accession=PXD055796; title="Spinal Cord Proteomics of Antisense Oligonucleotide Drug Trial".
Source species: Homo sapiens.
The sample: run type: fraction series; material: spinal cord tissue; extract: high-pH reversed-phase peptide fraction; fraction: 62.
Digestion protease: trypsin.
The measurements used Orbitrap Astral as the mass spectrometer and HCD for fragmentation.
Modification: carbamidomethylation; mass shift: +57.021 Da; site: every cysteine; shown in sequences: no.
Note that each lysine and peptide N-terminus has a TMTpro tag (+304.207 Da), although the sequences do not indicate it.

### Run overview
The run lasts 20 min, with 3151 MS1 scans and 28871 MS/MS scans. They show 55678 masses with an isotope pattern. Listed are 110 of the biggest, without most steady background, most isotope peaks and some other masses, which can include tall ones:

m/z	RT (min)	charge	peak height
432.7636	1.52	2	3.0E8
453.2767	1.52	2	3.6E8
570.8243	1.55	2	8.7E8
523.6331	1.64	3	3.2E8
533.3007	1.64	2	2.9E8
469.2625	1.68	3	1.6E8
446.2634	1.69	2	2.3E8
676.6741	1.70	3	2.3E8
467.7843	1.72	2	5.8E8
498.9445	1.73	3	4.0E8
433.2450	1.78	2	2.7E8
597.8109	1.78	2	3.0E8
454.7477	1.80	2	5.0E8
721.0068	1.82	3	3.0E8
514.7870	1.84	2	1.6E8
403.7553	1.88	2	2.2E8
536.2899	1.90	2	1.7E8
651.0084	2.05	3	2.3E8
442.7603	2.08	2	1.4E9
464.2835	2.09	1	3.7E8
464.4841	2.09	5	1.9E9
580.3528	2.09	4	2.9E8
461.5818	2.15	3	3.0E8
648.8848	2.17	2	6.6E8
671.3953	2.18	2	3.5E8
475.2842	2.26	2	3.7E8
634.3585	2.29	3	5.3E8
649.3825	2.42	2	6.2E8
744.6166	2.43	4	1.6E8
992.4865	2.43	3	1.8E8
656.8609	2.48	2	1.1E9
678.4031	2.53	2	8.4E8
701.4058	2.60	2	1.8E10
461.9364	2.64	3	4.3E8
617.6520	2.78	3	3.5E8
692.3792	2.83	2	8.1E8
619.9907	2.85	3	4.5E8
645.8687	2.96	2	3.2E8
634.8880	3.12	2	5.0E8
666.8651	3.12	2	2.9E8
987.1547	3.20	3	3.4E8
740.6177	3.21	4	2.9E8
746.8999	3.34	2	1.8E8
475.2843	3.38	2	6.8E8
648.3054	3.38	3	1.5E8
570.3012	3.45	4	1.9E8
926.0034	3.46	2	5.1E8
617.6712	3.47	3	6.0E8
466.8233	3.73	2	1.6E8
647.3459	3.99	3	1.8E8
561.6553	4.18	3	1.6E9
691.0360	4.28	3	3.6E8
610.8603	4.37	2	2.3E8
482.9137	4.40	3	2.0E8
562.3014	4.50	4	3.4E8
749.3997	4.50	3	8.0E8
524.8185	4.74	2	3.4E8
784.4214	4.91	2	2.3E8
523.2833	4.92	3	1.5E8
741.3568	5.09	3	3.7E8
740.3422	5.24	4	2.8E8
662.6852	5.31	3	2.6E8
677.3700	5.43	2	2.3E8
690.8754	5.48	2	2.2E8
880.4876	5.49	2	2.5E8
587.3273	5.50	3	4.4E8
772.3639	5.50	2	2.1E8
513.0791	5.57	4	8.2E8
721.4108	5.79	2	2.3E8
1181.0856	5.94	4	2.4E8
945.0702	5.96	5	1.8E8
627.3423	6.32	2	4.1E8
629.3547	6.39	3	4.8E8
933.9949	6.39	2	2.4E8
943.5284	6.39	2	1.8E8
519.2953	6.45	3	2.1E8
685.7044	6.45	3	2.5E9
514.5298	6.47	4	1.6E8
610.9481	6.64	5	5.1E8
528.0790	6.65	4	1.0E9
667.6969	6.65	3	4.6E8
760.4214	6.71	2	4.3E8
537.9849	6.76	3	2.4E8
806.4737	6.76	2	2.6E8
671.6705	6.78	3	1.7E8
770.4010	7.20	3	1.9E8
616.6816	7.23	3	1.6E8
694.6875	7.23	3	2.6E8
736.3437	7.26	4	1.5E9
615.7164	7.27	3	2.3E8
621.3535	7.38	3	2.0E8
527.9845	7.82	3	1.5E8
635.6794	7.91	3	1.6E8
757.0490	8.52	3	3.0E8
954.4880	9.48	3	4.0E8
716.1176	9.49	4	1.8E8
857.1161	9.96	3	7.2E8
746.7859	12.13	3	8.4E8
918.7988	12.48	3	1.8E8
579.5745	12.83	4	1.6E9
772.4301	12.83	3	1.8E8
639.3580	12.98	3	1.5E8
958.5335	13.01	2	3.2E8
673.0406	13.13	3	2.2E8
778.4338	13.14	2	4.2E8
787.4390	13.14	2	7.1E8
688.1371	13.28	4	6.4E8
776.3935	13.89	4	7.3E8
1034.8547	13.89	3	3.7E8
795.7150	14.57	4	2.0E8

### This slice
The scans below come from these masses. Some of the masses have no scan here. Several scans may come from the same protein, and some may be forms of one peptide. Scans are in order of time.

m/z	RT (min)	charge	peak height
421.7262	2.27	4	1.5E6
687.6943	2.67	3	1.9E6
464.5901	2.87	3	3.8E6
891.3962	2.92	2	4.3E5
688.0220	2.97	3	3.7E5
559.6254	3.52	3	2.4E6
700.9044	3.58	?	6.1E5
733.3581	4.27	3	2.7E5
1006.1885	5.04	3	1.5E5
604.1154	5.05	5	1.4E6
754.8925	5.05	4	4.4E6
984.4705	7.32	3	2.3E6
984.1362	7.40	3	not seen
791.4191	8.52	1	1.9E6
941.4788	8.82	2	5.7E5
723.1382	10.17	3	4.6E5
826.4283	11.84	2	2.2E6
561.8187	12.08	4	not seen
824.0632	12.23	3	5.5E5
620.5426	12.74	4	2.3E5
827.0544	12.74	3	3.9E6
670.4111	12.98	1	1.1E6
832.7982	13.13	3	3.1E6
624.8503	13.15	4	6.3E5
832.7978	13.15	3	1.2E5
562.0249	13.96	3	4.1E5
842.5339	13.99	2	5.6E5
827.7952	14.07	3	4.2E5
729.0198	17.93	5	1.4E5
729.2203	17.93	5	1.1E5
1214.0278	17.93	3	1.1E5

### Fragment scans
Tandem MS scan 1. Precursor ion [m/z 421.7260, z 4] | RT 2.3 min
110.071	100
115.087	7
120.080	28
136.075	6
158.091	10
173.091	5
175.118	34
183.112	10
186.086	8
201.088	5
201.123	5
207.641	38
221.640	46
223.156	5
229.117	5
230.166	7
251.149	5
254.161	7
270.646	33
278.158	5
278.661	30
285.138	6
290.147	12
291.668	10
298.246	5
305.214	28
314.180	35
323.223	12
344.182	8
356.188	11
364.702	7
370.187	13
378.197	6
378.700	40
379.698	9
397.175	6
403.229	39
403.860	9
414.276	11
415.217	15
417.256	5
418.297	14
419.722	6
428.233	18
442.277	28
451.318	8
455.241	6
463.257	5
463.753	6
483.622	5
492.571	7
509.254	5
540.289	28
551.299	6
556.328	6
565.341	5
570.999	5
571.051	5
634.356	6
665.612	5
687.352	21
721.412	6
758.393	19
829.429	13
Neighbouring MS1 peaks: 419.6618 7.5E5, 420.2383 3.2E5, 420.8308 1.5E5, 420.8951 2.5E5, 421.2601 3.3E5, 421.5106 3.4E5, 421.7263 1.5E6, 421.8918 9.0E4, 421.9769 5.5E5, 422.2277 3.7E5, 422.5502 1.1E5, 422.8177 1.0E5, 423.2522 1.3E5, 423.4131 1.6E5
Candidate: HNAEVAAFHLDR (99%)
Peak annotations: [(110.071, "imm(H)"), (221.640, "b1^2+"), (378.700, "b4^2+"), (403.229, "y3"), (314.180, "b3^2+"), (175.118, "y1"), (270.646, "y4^2+"), (278.661, "b2^2+"), (540.289, "y4"), (442.277, "b1"), (120.080, "imm(F)"), (305.214, "cleaved tag"), (687.352, "y5"), (758.393, "y6"), (428.233, "b5^2+"), (415.217, "y7^2+"), (829.429, "y7"), (370.187, "b4-NH3^2+"), (290.147, "y2"), (414.276, "a1"), (158.091, "y1-NH3"), (379.698, "y6^2+"), (186.086, "int NA"), (344.182, "y5^2+"), (463.753, "b6^2+"), (455.241, "b6-NH3^2+"), (419.722, "b5-NH3^2+"), (173.091, "int AE-CO"), (229.117, "int EV"), (251.149, "int HL"), (201.088, "int AE"), (223.156, "int HL-CO"), (201.123, "int EV-CO")]

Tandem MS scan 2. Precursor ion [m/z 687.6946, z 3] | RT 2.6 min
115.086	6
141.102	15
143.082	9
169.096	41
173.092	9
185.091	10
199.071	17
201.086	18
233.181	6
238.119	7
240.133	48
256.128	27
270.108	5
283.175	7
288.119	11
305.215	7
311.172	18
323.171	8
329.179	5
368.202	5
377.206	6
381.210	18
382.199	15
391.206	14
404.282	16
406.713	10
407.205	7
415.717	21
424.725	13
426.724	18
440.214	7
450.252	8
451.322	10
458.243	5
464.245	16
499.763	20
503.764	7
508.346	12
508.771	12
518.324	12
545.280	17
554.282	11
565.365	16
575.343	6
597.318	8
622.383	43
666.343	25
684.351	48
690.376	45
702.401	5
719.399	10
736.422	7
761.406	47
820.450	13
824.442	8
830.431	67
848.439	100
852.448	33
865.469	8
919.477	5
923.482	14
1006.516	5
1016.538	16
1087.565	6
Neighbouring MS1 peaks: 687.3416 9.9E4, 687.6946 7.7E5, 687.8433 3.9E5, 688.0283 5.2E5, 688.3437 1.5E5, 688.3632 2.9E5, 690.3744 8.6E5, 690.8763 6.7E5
Candidate: EYSPAATTAENGGGK (99%)
Peak annotations: [(848.439, "y6-NH3"), (240.133, "int PAA"), (684.351, "b3"), (622.383, "y4"), (852.448, "b5"), (256.128, "int SPA"), (666.343, "b3-H2O"), (565.365, "y3"), (923.482, "b6"), (424.725, "y6-NH3^2+"), (508.346, "y2"), (719.399, "y5-NH3"), (451.322, "y1"), (865.469, "y6"), (824.442, "a5"), (597.318, "b2"), (305.215, "cleaved tag"), (736.422, "y5"), (238.119, "int SPA-H2O"), (1006.516, "b7-H2O"), (919.477, "y7-NH3")]

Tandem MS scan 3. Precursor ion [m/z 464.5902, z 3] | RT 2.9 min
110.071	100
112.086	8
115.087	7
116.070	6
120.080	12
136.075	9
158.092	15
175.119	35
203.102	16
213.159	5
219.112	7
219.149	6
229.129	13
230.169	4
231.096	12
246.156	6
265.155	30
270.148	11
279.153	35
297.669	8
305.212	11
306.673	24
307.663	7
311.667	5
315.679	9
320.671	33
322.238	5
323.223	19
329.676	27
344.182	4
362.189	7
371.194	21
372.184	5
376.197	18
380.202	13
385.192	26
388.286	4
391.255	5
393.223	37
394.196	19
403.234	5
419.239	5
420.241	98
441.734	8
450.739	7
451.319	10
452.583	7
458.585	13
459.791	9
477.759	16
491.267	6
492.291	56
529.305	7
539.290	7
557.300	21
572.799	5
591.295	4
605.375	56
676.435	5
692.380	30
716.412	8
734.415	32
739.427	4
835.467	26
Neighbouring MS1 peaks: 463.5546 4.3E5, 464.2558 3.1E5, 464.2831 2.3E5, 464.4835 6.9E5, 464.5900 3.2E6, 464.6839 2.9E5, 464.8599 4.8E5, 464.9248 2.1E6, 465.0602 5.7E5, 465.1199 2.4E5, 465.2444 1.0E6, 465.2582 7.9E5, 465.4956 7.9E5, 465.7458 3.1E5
Candidate: N[Deamidated]HTEIVFAR (99%)
Peak annotations: [(110.071, "imm(H)"), (420.241, "b1"), (605.375, "y5"), (492.291, "y4"), (393.223, "y3"), (279.153, "b2^2+"), (175.119, "y1"), (320.671, "b3-H2O^2+"), (734.415, "y6"), (329.676, "b3^2+"), (385.192, "b4-H2O^2+"), (835.467, "y7"), (557.300, "b2"), (394.196, "b4^2+"), (376.197, "y3-NH3"), (203.102, "int TE-CO"), (477.759, "y8-H2O^2+"), (158.092, "y1-NH3"), (458.585, "parent-H2O^3+"), (229.129, "y2-NH3"), (120.080, "imm(F)"), (231.096, "int TE"), (305.212, "cleaved tag"), (270.148, "b2-H2O^2+"), (441.734, "b5-H2O^2+"), (716.412, "y6-H2O"), (112.086, "imm(R-NH3)"), (529.305, "a2"), (539.290, "b2-H2O"), (219.112, "int FA"), (450.739, "b5^2+"), (491.267, "b6-H2O^2+"), (246.156, "y2"), (213.159, "int IV"), (344.182, "int TEI")]

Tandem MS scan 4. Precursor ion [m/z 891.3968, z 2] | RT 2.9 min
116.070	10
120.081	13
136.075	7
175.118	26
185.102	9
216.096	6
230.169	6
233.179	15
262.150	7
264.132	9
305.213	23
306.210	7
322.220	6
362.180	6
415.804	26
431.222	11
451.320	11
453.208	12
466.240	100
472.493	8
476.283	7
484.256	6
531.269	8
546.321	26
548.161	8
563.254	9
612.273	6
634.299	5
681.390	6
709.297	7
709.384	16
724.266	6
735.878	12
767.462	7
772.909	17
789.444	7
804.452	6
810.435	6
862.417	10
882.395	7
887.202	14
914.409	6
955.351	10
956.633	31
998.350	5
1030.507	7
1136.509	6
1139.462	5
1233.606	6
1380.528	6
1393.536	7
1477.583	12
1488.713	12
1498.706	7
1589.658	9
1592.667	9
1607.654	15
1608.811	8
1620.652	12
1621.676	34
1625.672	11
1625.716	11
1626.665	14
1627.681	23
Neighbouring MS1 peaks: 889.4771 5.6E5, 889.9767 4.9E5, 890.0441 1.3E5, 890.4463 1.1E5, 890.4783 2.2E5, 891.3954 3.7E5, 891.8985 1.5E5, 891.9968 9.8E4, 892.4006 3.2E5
Candidate: PSGYTCACDSGFR (99%)
Peak annotations: [(466.240, "y4"), (175.118, "y1"), (546.321, "b3"), (305.213, "cleaved tag"), (709.384, "b4"), (120.081, "imm(F)"), (1589.658, "b12-H2O"), (563.254, "y5-H2O"), (882.395, "parent-H2O^2+"), (136.075, "imm(Y)"), (724.266, "y6-NH3"), (810.435, "b5"), (1380.528, "y12"), (362.180, "y3-NH3"), (681.390, "a4")]

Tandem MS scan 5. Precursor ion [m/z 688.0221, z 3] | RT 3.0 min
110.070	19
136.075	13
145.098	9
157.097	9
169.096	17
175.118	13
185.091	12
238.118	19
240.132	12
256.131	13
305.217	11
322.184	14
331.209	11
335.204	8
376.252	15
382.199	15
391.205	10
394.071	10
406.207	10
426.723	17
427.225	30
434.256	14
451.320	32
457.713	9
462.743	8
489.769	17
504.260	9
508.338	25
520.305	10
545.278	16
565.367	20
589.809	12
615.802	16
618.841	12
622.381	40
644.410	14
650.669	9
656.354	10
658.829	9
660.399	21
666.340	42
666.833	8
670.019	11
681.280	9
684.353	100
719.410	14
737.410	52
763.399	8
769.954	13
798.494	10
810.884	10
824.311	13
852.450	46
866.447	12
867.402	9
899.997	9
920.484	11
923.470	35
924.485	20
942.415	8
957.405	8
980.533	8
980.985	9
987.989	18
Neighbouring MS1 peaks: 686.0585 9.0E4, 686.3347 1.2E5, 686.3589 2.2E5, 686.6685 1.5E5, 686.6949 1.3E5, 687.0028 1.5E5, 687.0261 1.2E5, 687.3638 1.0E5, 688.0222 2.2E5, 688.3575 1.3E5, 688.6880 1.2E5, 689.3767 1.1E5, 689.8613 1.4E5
Against scan 2, this peptide measures about 0.98 Da heavier. Shared peaks include scan 2's b3, b5, b6, y1, y2, y3 and y4. Shifted by that mass: scan 2's y5 to 737.410, y6 to 866.447.
Candidate: EYSPAATTAEN[Deamidated]GGGK (99%)
Peak annotations: [(684.353, "b3"), (737.410, "y5"), (852.450, "b5"), (666.340, "b3-H2O"), (622.381, "y4"), (923.470, "b6"), (451.320, "y1"), (508.338, "y2"), (565.367, "y3"), (238.118, "int SPA-H2O"), (169.096, "int PA"), (434.256, "b1"), (256.131, "int SPA"), (136.075, "imm(Y)"), (866.447, "y6"), (240.132, "int PAA"), (185.091, "int SP"), (656.354, "a3"), (157.097, "int SP-CO"), (763.399, "b4-H2O")]

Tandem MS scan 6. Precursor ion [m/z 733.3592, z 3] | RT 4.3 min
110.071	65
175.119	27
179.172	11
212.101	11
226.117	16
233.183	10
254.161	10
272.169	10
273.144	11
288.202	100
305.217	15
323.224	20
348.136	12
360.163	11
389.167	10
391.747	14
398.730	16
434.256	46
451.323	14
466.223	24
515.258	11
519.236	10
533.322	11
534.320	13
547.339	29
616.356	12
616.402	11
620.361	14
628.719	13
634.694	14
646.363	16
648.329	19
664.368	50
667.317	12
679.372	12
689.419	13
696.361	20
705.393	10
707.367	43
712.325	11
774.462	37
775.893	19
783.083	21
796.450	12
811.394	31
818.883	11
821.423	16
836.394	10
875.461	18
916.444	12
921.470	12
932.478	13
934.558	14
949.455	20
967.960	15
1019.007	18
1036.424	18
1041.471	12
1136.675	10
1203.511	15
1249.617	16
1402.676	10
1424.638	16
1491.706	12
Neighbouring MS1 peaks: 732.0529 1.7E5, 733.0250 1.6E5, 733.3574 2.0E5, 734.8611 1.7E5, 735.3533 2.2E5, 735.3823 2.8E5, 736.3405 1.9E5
Candidate: EICPAGPGYHYSASDLR selected as M+1 (99%)
Peak annotations: [(288.202, "y2"), (110.071, "imm(H)"), (434.256, "b1"), (707.367, "b3"), (811.394, "y7"), (547.339, "b2"), (175.119, "y1"), (648.329, "y6"), (875.461, "b5"), (1249.617, "b9"), (226.117, "int PAG"), (932.478, "b6"), (679.372, "a3"), (212.101, "int GPG"), (818.883, "b12^2+")]

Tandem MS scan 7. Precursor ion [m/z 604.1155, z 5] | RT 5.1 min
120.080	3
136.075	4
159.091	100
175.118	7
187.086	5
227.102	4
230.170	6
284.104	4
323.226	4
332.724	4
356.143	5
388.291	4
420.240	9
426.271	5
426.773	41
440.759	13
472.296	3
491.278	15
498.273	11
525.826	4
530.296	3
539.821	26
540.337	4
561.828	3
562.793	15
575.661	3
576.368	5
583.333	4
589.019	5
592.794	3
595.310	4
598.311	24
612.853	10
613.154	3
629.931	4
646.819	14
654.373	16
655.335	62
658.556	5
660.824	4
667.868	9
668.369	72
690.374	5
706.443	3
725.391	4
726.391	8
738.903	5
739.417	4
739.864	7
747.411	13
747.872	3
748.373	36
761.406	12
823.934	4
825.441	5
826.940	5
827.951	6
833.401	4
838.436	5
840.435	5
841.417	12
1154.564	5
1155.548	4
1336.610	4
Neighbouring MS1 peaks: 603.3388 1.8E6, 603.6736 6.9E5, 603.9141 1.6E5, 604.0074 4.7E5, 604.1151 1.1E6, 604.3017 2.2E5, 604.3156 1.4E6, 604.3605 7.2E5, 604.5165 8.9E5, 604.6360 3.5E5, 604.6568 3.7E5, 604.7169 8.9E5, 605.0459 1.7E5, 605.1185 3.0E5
Candidate: DKPEEQWWNAEDSEGKR (99%)
Peak annotations: [(159.091, "imm(W)"), (668.369, "b6^2+"), (655.335, "y9^2+"), (426.773, "b2^2+"), (748.373, "y10^2+"), (539.821, "b4^2+"), (598.311, "y8^2+"), (562.793, "y7^2+"), (646.819, "y9-NH3^2+"), (440.759, "y5^2+"), (841.417, "y11^2+"), (761.406, "b7^2+"), (498.273, "y6^2+"), (420.240, "b1"), (739.864, "y10-NH3^2+"), (175.118, "y1"), (356.143, "int PEE"), (227.102, "int PE"), (332.724, "y3^2+")]

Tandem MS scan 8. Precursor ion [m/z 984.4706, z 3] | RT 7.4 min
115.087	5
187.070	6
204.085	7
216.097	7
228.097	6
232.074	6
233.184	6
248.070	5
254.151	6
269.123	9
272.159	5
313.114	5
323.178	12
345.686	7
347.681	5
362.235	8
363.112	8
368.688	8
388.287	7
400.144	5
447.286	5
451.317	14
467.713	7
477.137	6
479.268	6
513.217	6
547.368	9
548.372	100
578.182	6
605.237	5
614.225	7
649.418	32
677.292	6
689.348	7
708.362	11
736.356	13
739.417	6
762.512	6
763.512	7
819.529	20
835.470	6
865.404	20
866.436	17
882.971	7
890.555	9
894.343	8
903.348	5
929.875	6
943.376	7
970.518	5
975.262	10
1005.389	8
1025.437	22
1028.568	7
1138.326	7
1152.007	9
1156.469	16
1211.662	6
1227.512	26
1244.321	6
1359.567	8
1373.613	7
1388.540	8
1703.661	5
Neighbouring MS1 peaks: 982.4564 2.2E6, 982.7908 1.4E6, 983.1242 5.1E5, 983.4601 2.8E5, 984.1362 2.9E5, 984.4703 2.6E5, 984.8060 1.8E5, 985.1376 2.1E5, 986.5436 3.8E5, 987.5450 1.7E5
Candidate: GDCVECMACSDN[Deamidated]TVRAGLTPK selected as M+1 (90%)
Peak annotations: [(548.372, "y2"), (649.418, "y3"), (1227.512, "b8"), (1025.437, "b6"), (865.404, "b5"), (819.529, "y5"), (1156.469, "b7"), (451.317, "y1"), (736.356, "b4"), (708.362, "a4"), (890.555, "y6"), (363.112, "int CMA"), (362.235, "b1"), (763.512, "y4 M+1"), (232.074, "int AC"), (762.512, "y4"), (254.151, "int GLT-H2O"), (272.159, "int GLT"), (248.070, "int CS")]

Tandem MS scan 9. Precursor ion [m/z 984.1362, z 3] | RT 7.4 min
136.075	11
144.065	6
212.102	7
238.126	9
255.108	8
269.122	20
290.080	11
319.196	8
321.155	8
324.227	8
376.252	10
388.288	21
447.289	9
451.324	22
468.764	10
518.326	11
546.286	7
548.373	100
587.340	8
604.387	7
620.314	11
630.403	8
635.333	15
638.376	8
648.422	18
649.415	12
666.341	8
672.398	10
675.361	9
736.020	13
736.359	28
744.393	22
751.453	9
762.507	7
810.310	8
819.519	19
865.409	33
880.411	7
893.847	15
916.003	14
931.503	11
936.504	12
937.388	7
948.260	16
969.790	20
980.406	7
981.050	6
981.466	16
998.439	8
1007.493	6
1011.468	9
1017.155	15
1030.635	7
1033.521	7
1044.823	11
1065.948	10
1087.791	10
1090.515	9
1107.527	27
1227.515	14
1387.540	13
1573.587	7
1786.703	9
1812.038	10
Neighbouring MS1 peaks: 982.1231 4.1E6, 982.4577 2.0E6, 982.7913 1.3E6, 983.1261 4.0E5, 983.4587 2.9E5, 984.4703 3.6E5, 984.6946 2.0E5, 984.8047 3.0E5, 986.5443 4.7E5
Candidate: GDCVECMACSDN[Deamidated]TVRAGLTPK (75%); or GDCVECMACSDNTVRAGLTPK selected as M+1 (15%)
Peak annotations for the leading candidate: [(548.373, "y2"), (865.409, "b5"), (736.359, "b4"), (451.324, "y1"), (819.519, "y5"), (1227.515, "b8"), (1387.540, "b9"), (649.415, "y3"), (672.398, "y10-H2O^2+"), (762.507, "y4")]

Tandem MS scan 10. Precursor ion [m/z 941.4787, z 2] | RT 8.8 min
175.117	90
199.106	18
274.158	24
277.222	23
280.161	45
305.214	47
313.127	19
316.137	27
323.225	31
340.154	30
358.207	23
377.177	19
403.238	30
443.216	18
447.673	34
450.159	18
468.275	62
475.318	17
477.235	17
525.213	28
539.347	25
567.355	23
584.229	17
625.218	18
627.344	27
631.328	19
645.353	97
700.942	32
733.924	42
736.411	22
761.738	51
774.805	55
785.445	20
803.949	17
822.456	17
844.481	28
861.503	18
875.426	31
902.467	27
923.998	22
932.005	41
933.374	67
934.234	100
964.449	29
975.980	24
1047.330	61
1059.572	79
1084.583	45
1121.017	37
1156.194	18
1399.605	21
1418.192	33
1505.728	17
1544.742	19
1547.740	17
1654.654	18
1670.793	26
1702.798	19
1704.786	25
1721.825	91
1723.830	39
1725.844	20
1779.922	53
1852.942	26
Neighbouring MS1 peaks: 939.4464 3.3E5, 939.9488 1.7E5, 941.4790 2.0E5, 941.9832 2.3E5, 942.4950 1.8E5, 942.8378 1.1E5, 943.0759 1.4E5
Candidate: YVTYQYDLELDR (90%)
Peak annotations: [(645.353, "y5"), (175.117, "y1"), (468.275, "b1"), (305.214, "cleaved tag"), (627.344, "y5-H2O"), (539.347, "a2"), (567.355, "b2")]

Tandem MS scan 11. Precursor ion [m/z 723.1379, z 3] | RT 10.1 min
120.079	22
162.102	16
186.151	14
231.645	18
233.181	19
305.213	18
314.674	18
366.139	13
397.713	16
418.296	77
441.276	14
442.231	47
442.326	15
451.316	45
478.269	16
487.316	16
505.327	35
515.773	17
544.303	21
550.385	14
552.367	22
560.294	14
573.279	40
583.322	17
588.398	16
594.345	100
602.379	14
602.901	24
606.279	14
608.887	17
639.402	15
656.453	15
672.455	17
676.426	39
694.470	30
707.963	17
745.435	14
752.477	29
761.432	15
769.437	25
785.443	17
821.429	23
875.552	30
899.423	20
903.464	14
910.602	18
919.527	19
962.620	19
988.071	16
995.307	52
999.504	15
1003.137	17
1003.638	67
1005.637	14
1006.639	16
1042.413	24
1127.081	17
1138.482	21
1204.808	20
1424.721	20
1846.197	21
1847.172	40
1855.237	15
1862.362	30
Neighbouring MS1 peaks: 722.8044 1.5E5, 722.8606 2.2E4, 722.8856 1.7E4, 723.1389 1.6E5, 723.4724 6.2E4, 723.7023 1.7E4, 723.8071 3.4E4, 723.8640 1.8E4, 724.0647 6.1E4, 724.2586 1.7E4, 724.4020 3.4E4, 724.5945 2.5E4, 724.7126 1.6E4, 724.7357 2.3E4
Candidate: LSPGKLPILSTK selected as M+1 (99%)
Peak annotations: [(418.296, "b1"), (451.316, "y1"), (505.327, "b2"), (752.477, "y4"), (602.901, "b6^2+"), (552.367, "y2"), (962.620, "y6"), (910.602, "int PGKLPI"), (305.213, "cleaved tag"), (707.963, "b8^2+"), (487.316, "b2-H2O"), (639.402, "y3"), (602.379, "b3")]

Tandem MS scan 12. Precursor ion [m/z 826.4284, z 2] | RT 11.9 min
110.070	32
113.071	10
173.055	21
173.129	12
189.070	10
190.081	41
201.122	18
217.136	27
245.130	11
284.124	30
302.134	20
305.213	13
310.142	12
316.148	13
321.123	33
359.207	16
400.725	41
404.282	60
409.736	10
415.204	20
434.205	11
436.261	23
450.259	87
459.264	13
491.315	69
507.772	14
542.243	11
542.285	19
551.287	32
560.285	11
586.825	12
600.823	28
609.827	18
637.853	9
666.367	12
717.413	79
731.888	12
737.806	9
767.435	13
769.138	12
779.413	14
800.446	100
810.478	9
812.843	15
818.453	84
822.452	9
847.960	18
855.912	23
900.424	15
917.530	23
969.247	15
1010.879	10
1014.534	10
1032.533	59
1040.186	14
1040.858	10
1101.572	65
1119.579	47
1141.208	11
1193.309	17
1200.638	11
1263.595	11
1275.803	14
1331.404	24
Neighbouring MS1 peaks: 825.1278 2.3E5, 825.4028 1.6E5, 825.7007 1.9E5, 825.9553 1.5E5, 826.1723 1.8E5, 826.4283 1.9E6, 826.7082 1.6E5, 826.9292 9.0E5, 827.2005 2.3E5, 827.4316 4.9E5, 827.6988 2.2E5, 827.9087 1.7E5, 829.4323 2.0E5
Candidate: VSPETVDSVIMGN (99%)
Peak annotations: [(800.446, "b5-H2O"), (818.453, "b5"), (717.413, "b4"), (491.315, "b2"), (1101.572, "b8-H2O"), (404.282, "b1"), (1032.533, "b7"), (1119.579, "b8"), (190.081, "y2"), (321.123, "y3"), (284.124, "int VDS-H2O"), (217.136, "int IM-CO"), (917.530, "b6"), (173.055, "y2-NH3"), (302.134, "int VDS"), (201.122, "int TV"), (316.148, "int TVD"), (305.213, "cleaved tag"), (173.129, "int TV-CO"), (542.243, "int PETVD"), (434.205, "y4"), (1200.638, "b9-H2O"), (245.130, "int IM"), (1014.534, "b7-H2O"), (189.070, "int MG")]

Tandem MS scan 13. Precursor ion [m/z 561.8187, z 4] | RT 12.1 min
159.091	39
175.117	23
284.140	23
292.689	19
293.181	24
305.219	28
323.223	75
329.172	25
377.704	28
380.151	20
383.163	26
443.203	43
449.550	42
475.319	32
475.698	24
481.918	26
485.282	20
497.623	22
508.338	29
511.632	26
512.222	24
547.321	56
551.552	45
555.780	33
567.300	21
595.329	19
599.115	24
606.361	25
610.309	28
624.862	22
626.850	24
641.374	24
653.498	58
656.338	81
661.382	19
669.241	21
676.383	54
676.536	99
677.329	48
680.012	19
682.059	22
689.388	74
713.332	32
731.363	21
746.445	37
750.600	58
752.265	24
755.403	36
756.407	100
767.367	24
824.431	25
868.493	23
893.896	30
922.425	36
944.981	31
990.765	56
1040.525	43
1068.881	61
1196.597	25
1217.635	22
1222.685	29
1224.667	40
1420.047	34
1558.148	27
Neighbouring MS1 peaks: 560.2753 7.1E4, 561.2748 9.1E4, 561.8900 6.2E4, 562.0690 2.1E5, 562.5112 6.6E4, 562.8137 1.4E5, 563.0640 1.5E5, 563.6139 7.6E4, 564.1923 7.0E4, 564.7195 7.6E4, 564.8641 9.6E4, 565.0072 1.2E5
Candidate: no reliable match

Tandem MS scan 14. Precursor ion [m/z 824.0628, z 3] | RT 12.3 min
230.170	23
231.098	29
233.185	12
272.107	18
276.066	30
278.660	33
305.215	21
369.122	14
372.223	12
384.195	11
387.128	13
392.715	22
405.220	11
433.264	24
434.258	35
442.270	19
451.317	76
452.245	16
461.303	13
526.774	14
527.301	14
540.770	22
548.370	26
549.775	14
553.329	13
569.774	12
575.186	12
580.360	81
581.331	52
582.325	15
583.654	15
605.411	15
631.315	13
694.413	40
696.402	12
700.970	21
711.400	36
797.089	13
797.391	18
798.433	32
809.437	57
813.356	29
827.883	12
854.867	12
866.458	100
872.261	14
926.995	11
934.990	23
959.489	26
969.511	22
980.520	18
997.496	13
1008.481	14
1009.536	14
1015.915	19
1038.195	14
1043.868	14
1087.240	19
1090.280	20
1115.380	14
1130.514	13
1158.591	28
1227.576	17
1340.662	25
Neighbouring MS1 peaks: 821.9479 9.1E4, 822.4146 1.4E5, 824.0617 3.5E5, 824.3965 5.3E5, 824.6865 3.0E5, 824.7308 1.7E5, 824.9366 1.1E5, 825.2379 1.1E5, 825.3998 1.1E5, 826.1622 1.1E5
Candidate: EFLDGMTELGCDSMEK (99%)
Peak annotations: [(866.458, "b5"), (580.360, "y2"), (451.317, "y1"), (809.437, "b4"), (581.331, "b2"), (694.413, "b3"), (711.400, "y3"), (434.258, "b1"), (798.433, "y4"), (276.066, "int CD"), (231.098, "int TE"), (1340.662, "b9"), (305.215, "cleaved tag"), (1227.576, "b8"), (997.496, "b6"), (553.329, "a2"), (1130.514, "y7")]

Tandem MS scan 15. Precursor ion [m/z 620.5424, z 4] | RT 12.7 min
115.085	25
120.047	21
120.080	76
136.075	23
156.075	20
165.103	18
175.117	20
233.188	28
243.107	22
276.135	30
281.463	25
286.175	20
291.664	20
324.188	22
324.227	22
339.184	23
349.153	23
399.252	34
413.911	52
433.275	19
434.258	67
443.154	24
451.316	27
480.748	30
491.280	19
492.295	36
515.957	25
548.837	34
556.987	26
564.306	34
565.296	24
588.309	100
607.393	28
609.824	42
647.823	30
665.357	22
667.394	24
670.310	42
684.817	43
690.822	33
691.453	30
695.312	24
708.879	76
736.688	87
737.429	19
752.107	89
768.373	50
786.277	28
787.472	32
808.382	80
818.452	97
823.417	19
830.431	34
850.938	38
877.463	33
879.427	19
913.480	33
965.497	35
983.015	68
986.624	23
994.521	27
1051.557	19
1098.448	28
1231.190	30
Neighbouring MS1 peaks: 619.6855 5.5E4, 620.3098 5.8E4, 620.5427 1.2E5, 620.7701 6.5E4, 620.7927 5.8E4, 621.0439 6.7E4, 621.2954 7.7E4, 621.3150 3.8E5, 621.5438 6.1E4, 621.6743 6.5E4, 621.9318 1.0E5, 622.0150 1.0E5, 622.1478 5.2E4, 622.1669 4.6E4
Candidate: EMQDAFQNAYM[Oxidation]ELGGLGER (90%)
Peak annotations: [(588.309, "y6"), (808.382, "b4"), (120.080, "imm(F)"), (434.258, "b1"), (830.431, "y8"), (565.296, "b2"), (349.153, "int NAY"), (136.075, "imm(Y)"), (665.357, "a3"), (175.117, "y1"), (879.427, "b5")]

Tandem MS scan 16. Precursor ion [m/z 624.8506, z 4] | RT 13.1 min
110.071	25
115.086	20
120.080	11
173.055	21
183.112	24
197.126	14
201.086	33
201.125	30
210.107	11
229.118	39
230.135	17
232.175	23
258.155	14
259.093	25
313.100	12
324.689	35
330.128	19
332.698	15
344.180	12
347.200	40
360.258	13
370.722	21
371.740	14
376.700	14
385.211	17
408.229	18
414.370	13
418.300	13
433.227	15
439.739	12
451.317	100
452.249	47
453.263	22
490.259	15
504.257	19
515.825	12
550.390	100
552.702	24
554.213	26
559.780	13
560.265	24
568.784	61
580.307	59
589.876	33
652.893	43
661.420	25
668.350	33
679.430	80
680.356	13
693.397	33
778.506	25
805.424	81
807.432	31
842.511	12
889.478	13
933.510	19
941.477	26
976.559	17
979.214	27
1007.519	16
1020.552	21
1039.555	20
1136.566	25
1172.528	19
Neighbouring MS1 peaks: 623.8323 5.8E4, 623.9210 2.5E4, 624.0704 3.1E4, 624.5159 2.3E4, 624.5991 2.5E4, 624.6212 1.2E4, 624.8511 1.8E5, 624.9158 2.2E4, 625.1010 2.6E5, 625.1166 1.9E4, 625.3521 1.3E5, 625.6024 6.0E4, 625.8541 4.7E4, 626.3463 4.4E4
Candidate: M[Oxidation]QINAEEVVVGDLVEVK (99%)
Peak annotations: [(451.317, "y1"), (550.390, "y2"), (679.430, "y3"), (580.307, "b2"), (452.249, "b1"), (693.397, "b3"), (807.432, "b4"), (1136.566, "b7"), (661.420, "y3-H2O"), (778.506, "y4"), (330.128, "int AEE"), (385.211, "int VGDL"), (1007.519, "b6")]

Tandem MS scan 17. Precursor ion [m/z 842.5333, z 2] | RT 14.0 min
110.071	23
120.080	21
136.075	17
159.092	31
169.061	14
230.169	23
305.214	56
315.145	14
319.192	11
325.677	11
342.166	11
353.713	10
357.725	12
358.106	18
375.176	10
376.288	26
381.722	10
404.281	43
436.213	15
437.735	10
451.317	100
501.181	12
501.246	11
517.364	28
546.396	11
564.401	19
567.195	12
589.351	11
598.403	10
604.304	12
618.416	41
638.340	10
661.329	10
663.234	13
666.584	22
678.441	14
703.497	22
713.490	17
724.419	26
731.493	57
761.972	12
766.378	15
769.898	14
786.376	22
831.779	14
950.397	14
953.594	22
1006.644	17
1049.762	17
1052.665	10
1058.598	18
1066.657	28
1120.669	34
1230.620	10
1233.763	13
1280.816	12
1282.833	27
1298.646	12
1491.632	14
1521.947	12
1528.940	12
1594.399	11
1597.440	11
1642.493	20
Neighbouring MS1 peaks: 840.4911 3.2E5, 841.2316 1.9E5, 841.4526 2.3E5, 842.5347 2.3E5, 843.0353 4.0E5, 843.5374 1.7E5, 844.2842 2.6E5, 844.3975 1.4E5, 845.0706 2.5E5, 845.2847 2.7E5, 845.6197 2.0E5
Candidate: VLTLFQNIK (99%)
Peak annotations: [(451.317, "y1"), (731.493, "b4"), (305.214, "cleaved tag"), (404.281, "b1"), (618.416, "b3"), (1120.669, "b7"), (1066.657, "y6"), (517.364, "b2"), (376.288, "a1"), (703.497, "a4"), (120.080, "imm(F)"), (564.401, "y2"), (1006.644, "b6"), (713.490, "b4-H2O"), (678.441, "y3"), (1233.763, "b8")]

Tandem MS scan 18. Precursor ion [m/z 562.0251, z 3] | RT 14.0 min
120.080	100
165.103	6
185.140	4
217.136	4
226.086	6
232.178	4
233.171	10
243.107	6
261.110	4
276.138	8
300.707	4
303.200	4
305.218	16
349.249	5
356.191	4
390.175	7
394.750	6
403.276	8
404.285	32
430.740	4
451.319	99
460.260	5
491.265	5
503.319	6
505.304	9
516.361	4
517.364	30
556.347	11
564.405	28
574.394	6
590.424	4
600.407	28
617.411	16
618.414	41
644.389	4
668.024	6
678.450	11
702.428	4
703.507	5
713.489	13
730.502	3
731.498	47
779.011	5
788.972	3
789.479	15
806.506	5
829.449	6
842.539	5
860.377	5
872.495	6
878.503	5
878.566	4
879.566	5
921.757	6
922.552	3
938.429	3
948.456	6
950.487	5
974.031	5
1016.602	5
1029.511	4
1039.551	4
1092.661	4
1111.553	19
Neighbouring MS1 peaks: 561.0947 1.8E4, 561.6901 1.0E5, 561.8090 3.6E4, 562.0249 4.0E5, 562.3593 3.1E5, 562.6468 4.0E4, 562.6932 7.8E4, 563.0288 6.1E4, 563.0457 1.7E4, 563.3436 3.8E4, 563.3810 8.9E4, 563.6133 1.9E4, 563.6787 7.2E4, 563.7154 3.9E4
Same neutral mass as scan 17, in a different charge state and at about the same time. Shared peaks include scan 17's b1, b2, b3, b4, y1, y2 and y3.
Candidate: VLTLFQNIK (99%)
Peak annotations: [(120.080, "imm(F)"), (451.319, "y1"), (731.498, "b4"), (618.414, "b3"), (404.285, "b1"), (517.364, "b2"), (564.405, "y2"), (600.407, "b3-H2O"), (789.479, "y4-NH3"), (713.489, "b4-H2O"), (556.347, "parent-NH3^3+"), (678.450, "y3"), (390.175, "int FQN"), (243.107, "int QN"), (703.507, "a4"), (842.539, "parent^2+"), (806.506, "y4"), (590.424, "a3"), (878.566, "b5"), (356.191, "int QNI")]

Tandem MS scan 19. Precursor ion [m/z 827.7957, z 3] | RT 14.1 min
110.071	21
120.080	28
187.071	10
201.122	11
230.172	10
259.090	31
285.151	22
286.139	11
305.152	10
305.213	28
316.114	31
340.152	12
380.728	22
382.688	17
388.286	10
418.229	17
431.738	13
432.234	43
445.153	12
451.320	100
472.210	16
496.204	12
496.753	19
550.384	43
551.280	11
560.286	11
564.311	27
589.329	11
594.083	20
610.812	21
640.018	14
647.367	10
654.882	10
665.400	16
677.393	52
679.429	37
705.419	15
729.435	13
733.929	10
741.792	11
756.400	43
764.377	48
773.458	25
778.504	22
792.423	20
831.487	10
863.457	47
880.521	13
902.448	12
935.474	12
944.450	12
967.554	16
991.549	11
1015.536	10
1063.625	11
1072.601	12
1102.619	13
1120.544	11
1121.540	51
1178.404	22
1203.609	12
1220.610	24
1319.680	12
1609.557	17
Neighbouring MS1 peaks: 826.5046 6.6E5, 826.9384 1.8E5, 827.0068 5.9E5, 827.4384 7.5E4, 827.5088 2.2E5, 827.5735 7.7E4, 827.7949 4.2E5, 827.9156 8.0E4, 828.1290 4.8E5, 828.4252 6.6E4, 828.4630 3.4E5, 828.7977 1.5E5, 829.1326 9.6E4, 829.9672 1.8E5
Relative to scan 16, this peptide measures about 15.01 Da lighter. Shared peaks include that scan's y1, y2, y3 and y4. Moved by the same mass: that scan's b4 to 792.423, b7 to 1121.540.
Candidate: MQIN[Deamidated]AEEVVVGDLVEVK (99%)
Peak annotations: [(451.320, "y1"), (677.393, "b3"), (1121.540, "b7"), (863.457, "b5"), (550.384, "y2"), (679.429, "y3"), (316.114, "int N[Deamidated]AE"), (305.213, "cleaved tag"), (564.311, "b2"), (1220.610, "b8"), (778.504, "y4"), (792.423, "b4"), (445.153, "int N[Deamidated]AEE"), (1319.680, "b9"), (1063.625, "y7"), (286.139, "int GDL")]

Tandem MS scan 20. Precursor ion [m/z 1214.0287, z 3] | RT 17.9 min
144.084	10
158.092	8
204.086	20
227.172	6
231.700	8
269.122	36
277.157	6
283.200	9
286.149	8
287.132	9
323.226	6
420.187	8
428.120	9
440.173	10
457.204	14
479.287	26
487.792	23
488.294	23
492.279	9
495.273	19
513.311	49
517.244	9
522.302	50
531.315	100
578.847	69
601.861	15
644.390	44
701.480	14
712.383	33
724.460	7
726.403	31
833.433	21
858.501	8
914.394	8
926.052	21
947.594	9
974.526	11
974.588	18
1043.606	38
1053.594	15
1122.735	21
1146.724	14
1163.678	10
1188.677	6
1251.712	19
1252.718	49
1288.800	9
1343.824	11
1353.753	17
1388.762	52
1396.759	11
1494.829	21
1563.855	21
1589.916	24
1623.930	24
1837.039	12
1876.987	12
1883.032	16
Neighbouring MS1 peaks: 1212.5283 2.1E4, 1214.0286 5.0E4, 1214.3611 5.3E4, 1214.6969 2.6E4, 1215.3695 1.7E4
Candidate: VLALDSASILLMVQGTVIASTPTTQTPIPLQR selected as M+1 (60%)
Peak annotations: [(513.311, "y4"), (1252.718, "y11 M+1"), (1043.606, "b8-H2O"), (1623.930, "y15"), (1251.712, "y11"), (974.588, "b7"), (1053.594, "y9"), (701.480, "b4"), (286.149, "y2-NH3"), (158.092, "y1-NH3")]

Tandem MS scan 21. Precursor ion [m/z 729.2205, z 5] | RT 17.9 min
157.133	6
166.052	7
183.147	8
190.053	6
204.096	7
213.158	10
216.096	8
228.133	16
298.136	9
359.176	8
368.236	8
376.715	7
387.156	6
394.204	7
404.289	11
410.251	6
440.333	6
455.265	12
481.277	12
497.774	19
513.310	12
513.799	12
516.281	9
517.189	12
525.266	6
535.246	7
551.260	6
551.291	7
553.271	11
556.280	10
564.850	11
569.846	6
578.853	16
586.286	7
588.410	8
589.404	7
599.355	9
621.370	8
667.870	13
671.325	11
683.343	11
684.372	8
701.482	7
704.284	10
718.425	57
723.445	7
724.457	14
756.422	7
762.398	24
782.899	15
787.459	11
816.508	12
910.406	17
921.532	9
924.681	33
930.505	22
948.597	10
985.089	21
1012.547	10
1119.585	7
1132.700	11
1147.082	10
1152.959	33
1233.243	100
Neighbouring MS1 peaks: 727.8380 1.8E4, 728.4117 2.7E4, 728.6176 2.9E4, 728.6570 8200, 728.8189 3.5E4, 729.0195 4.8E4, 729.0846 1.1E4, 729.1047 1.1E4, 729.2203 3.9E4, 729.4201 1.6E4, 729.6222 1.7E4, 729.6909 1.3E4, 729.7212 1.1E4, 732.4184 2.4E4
Candidate: VLALDSASILLMVQGTVIASTPTTQTPIPLQR selected as M+3 (60%)
Peak annotations: [(667.870, "y12-H2O^2+"), (816.508, "b5"), (513.310, "y4"), (723.445, "y6"), (701.482, "b4")]

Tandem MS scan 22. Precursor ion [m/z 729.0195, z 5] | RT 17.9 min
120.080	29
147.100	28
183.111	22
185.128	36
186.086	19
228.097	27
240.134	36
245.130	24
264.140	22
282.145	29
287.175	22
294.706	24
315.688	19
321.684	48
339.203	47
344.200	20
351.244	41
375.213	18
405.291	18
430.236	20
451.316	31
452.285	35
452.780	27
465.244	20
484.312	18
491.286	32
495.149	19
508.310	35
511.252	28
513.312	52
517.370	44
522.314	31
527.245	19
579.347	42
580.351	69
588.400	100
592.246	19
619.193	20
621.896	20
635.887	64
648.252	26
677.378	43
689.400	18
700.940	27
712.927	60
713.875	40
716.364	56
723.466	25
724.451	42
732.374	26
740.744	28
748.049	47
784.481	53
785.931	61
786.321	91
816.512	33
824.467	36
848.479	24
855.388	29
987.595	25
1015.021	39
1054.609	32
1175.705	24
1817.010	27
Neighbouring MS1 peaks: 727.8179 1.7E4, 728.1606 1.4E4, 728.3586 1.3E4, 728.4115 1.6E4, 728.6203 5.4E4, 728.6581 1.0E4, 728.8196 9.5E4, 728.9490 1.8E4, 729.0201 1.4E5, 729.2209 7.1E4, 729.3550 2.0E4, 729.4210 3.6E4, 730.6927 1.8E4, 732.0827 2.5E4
Candidate: VLALDSASILLMVQGTVIASTPTTQTPIPLQR selected as M+2 (60%)
Peak annotations: [(588.400, "b3"), (513.312, "y4"), (517.370, "b2"), (816.512, "b5"), (1054.609, "y20^2+"), (723.466, "y6")]

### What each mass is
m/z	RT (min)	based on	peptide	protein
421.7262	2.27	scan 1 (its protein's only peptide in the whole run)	HNAEVAAFHLDR	FAM20B (rests on one peptide)
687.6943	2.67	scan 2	EYSPAATTAENGGGK	ATP1A2
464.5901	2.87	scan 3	N[Deamidated]HTEIVFAR	ATP1A2 (or a close relative)
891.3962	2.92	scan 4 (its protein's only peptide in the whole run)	PSGYTCACDSGFR	LTBP4 (rests on one peptide)
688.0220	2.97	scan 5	EYSPAATTAEN[Deamidated]GGGK	ATP1A2
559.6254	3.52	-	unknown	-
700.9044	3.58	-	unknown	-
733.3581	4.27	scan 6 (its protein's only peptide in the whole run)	EICPAGPGYHYSASDLR selected as M+1	LTBP4 (rests on one peptide)
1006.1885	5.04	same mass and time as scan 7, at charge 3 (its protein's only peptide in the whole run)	DKPEEQWWNAEDSEGKR	CRK (rests on one peptide)
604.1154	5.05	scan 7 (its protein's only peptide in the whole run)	DKPEEQWWNAEDSEGKR	CRK (rests on one peptide)
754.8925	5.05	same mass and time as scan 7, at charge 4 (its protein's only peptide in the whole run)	DKPEEQWWNAEDSEGKR	CRK (rests on one peptide)
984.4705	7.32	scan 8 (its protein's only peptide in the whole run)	GDCVECMACSDN[Deamidated]TVRAGLTPK selected as M+1	MPI (rests on one peptide)
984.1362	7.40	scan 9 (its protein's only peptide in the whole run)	GDCVECMACSDN[Deamidated]TVRAGLTPK (uncertain)	MPI (rests on one peptide)
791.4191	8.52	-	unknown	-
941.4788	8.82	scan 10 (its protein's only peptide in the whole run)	YVTYQYDLELDR	KBTBD2 (rests on one peptide)
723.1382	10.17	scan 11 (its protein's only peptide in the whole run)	LSPGKLPILSTK selected as M+1	MAP4 (rests on one peptide)
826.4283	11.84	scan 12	VSPETVDSVIMGN	ACAA2
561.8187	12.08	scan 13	unknown	-
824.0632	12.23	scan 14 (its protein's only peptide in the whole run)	EFLDGMTELGCDSMEK	DCUN1D2 (rests on one peptide)
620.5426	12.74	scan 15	EMQDAFQNAYM[Oxidation]ELGGLGER	ATP1A2
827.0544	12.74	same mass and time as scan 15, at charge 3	EMQDAFQNAYM[Oxidation]ELGGLGER	ATP1A2
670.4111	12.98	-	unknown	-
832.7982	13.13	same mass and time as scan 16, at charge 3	M[Oxidation]QINAEEVVVGDLVEVK	ATP1A2
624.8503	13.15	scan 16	M[Oxidation]QINAEEVVVGDLVEVK	ATP1A2
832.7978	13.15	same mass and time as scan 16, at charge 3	M[Oxidation]QINAEEVVVGDLVEVK	ATP1A2
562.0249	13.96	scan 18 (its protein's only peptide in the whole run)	VLTLFQNIK	ARMC10 (rests on one peptide)
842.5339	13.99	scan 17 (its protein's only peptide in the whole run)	VLTLFQNIK	ARMC10 (rests on one peptide)
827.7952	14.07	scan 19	MQIN[Deamidated]AEEVVVGDLVEVK	ATP1A2
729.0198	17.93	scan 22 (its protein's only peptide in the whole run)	VLALDSASILLMVQGTVIASTPTTQTPIPLQR selected as M+2 (uncertain)	MPI, if the peptide is right (rests on one peptide)
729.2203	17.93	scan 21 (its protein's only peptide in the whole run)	VLALDSASILLMVQGTVIASTPTTQTPIPLQR selected as M+3 (uncertain)	MPI, if the peptide is right (rests on one peptide)
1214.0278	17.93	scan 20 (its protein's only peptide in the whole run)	VLALDSASILLMVQGTVIASTPTTQTPIPLQR selected as M+1 (uncertain)	MPI, if the peptide is right (rests on one peptide)

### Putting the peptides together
- Scans 2, 3, 5, 15, 16 and 19: 4 peptides of Sodium/potassium-transporting ATPase subunit alpha-2 (ATP1A2, P50993). These scans cover residues 8-22, 176-192, 530-548 and 681-689 of its 1020 residues. 1 of the peptides could also come from a close relative.
- Scans 4 and 6: 2 peptides of Latent-transforming growth factor beta-binding protein 4 (LTBP4, Q8N2S1). These scans cover residues 457-473 and 565-577 of its 1624 residues.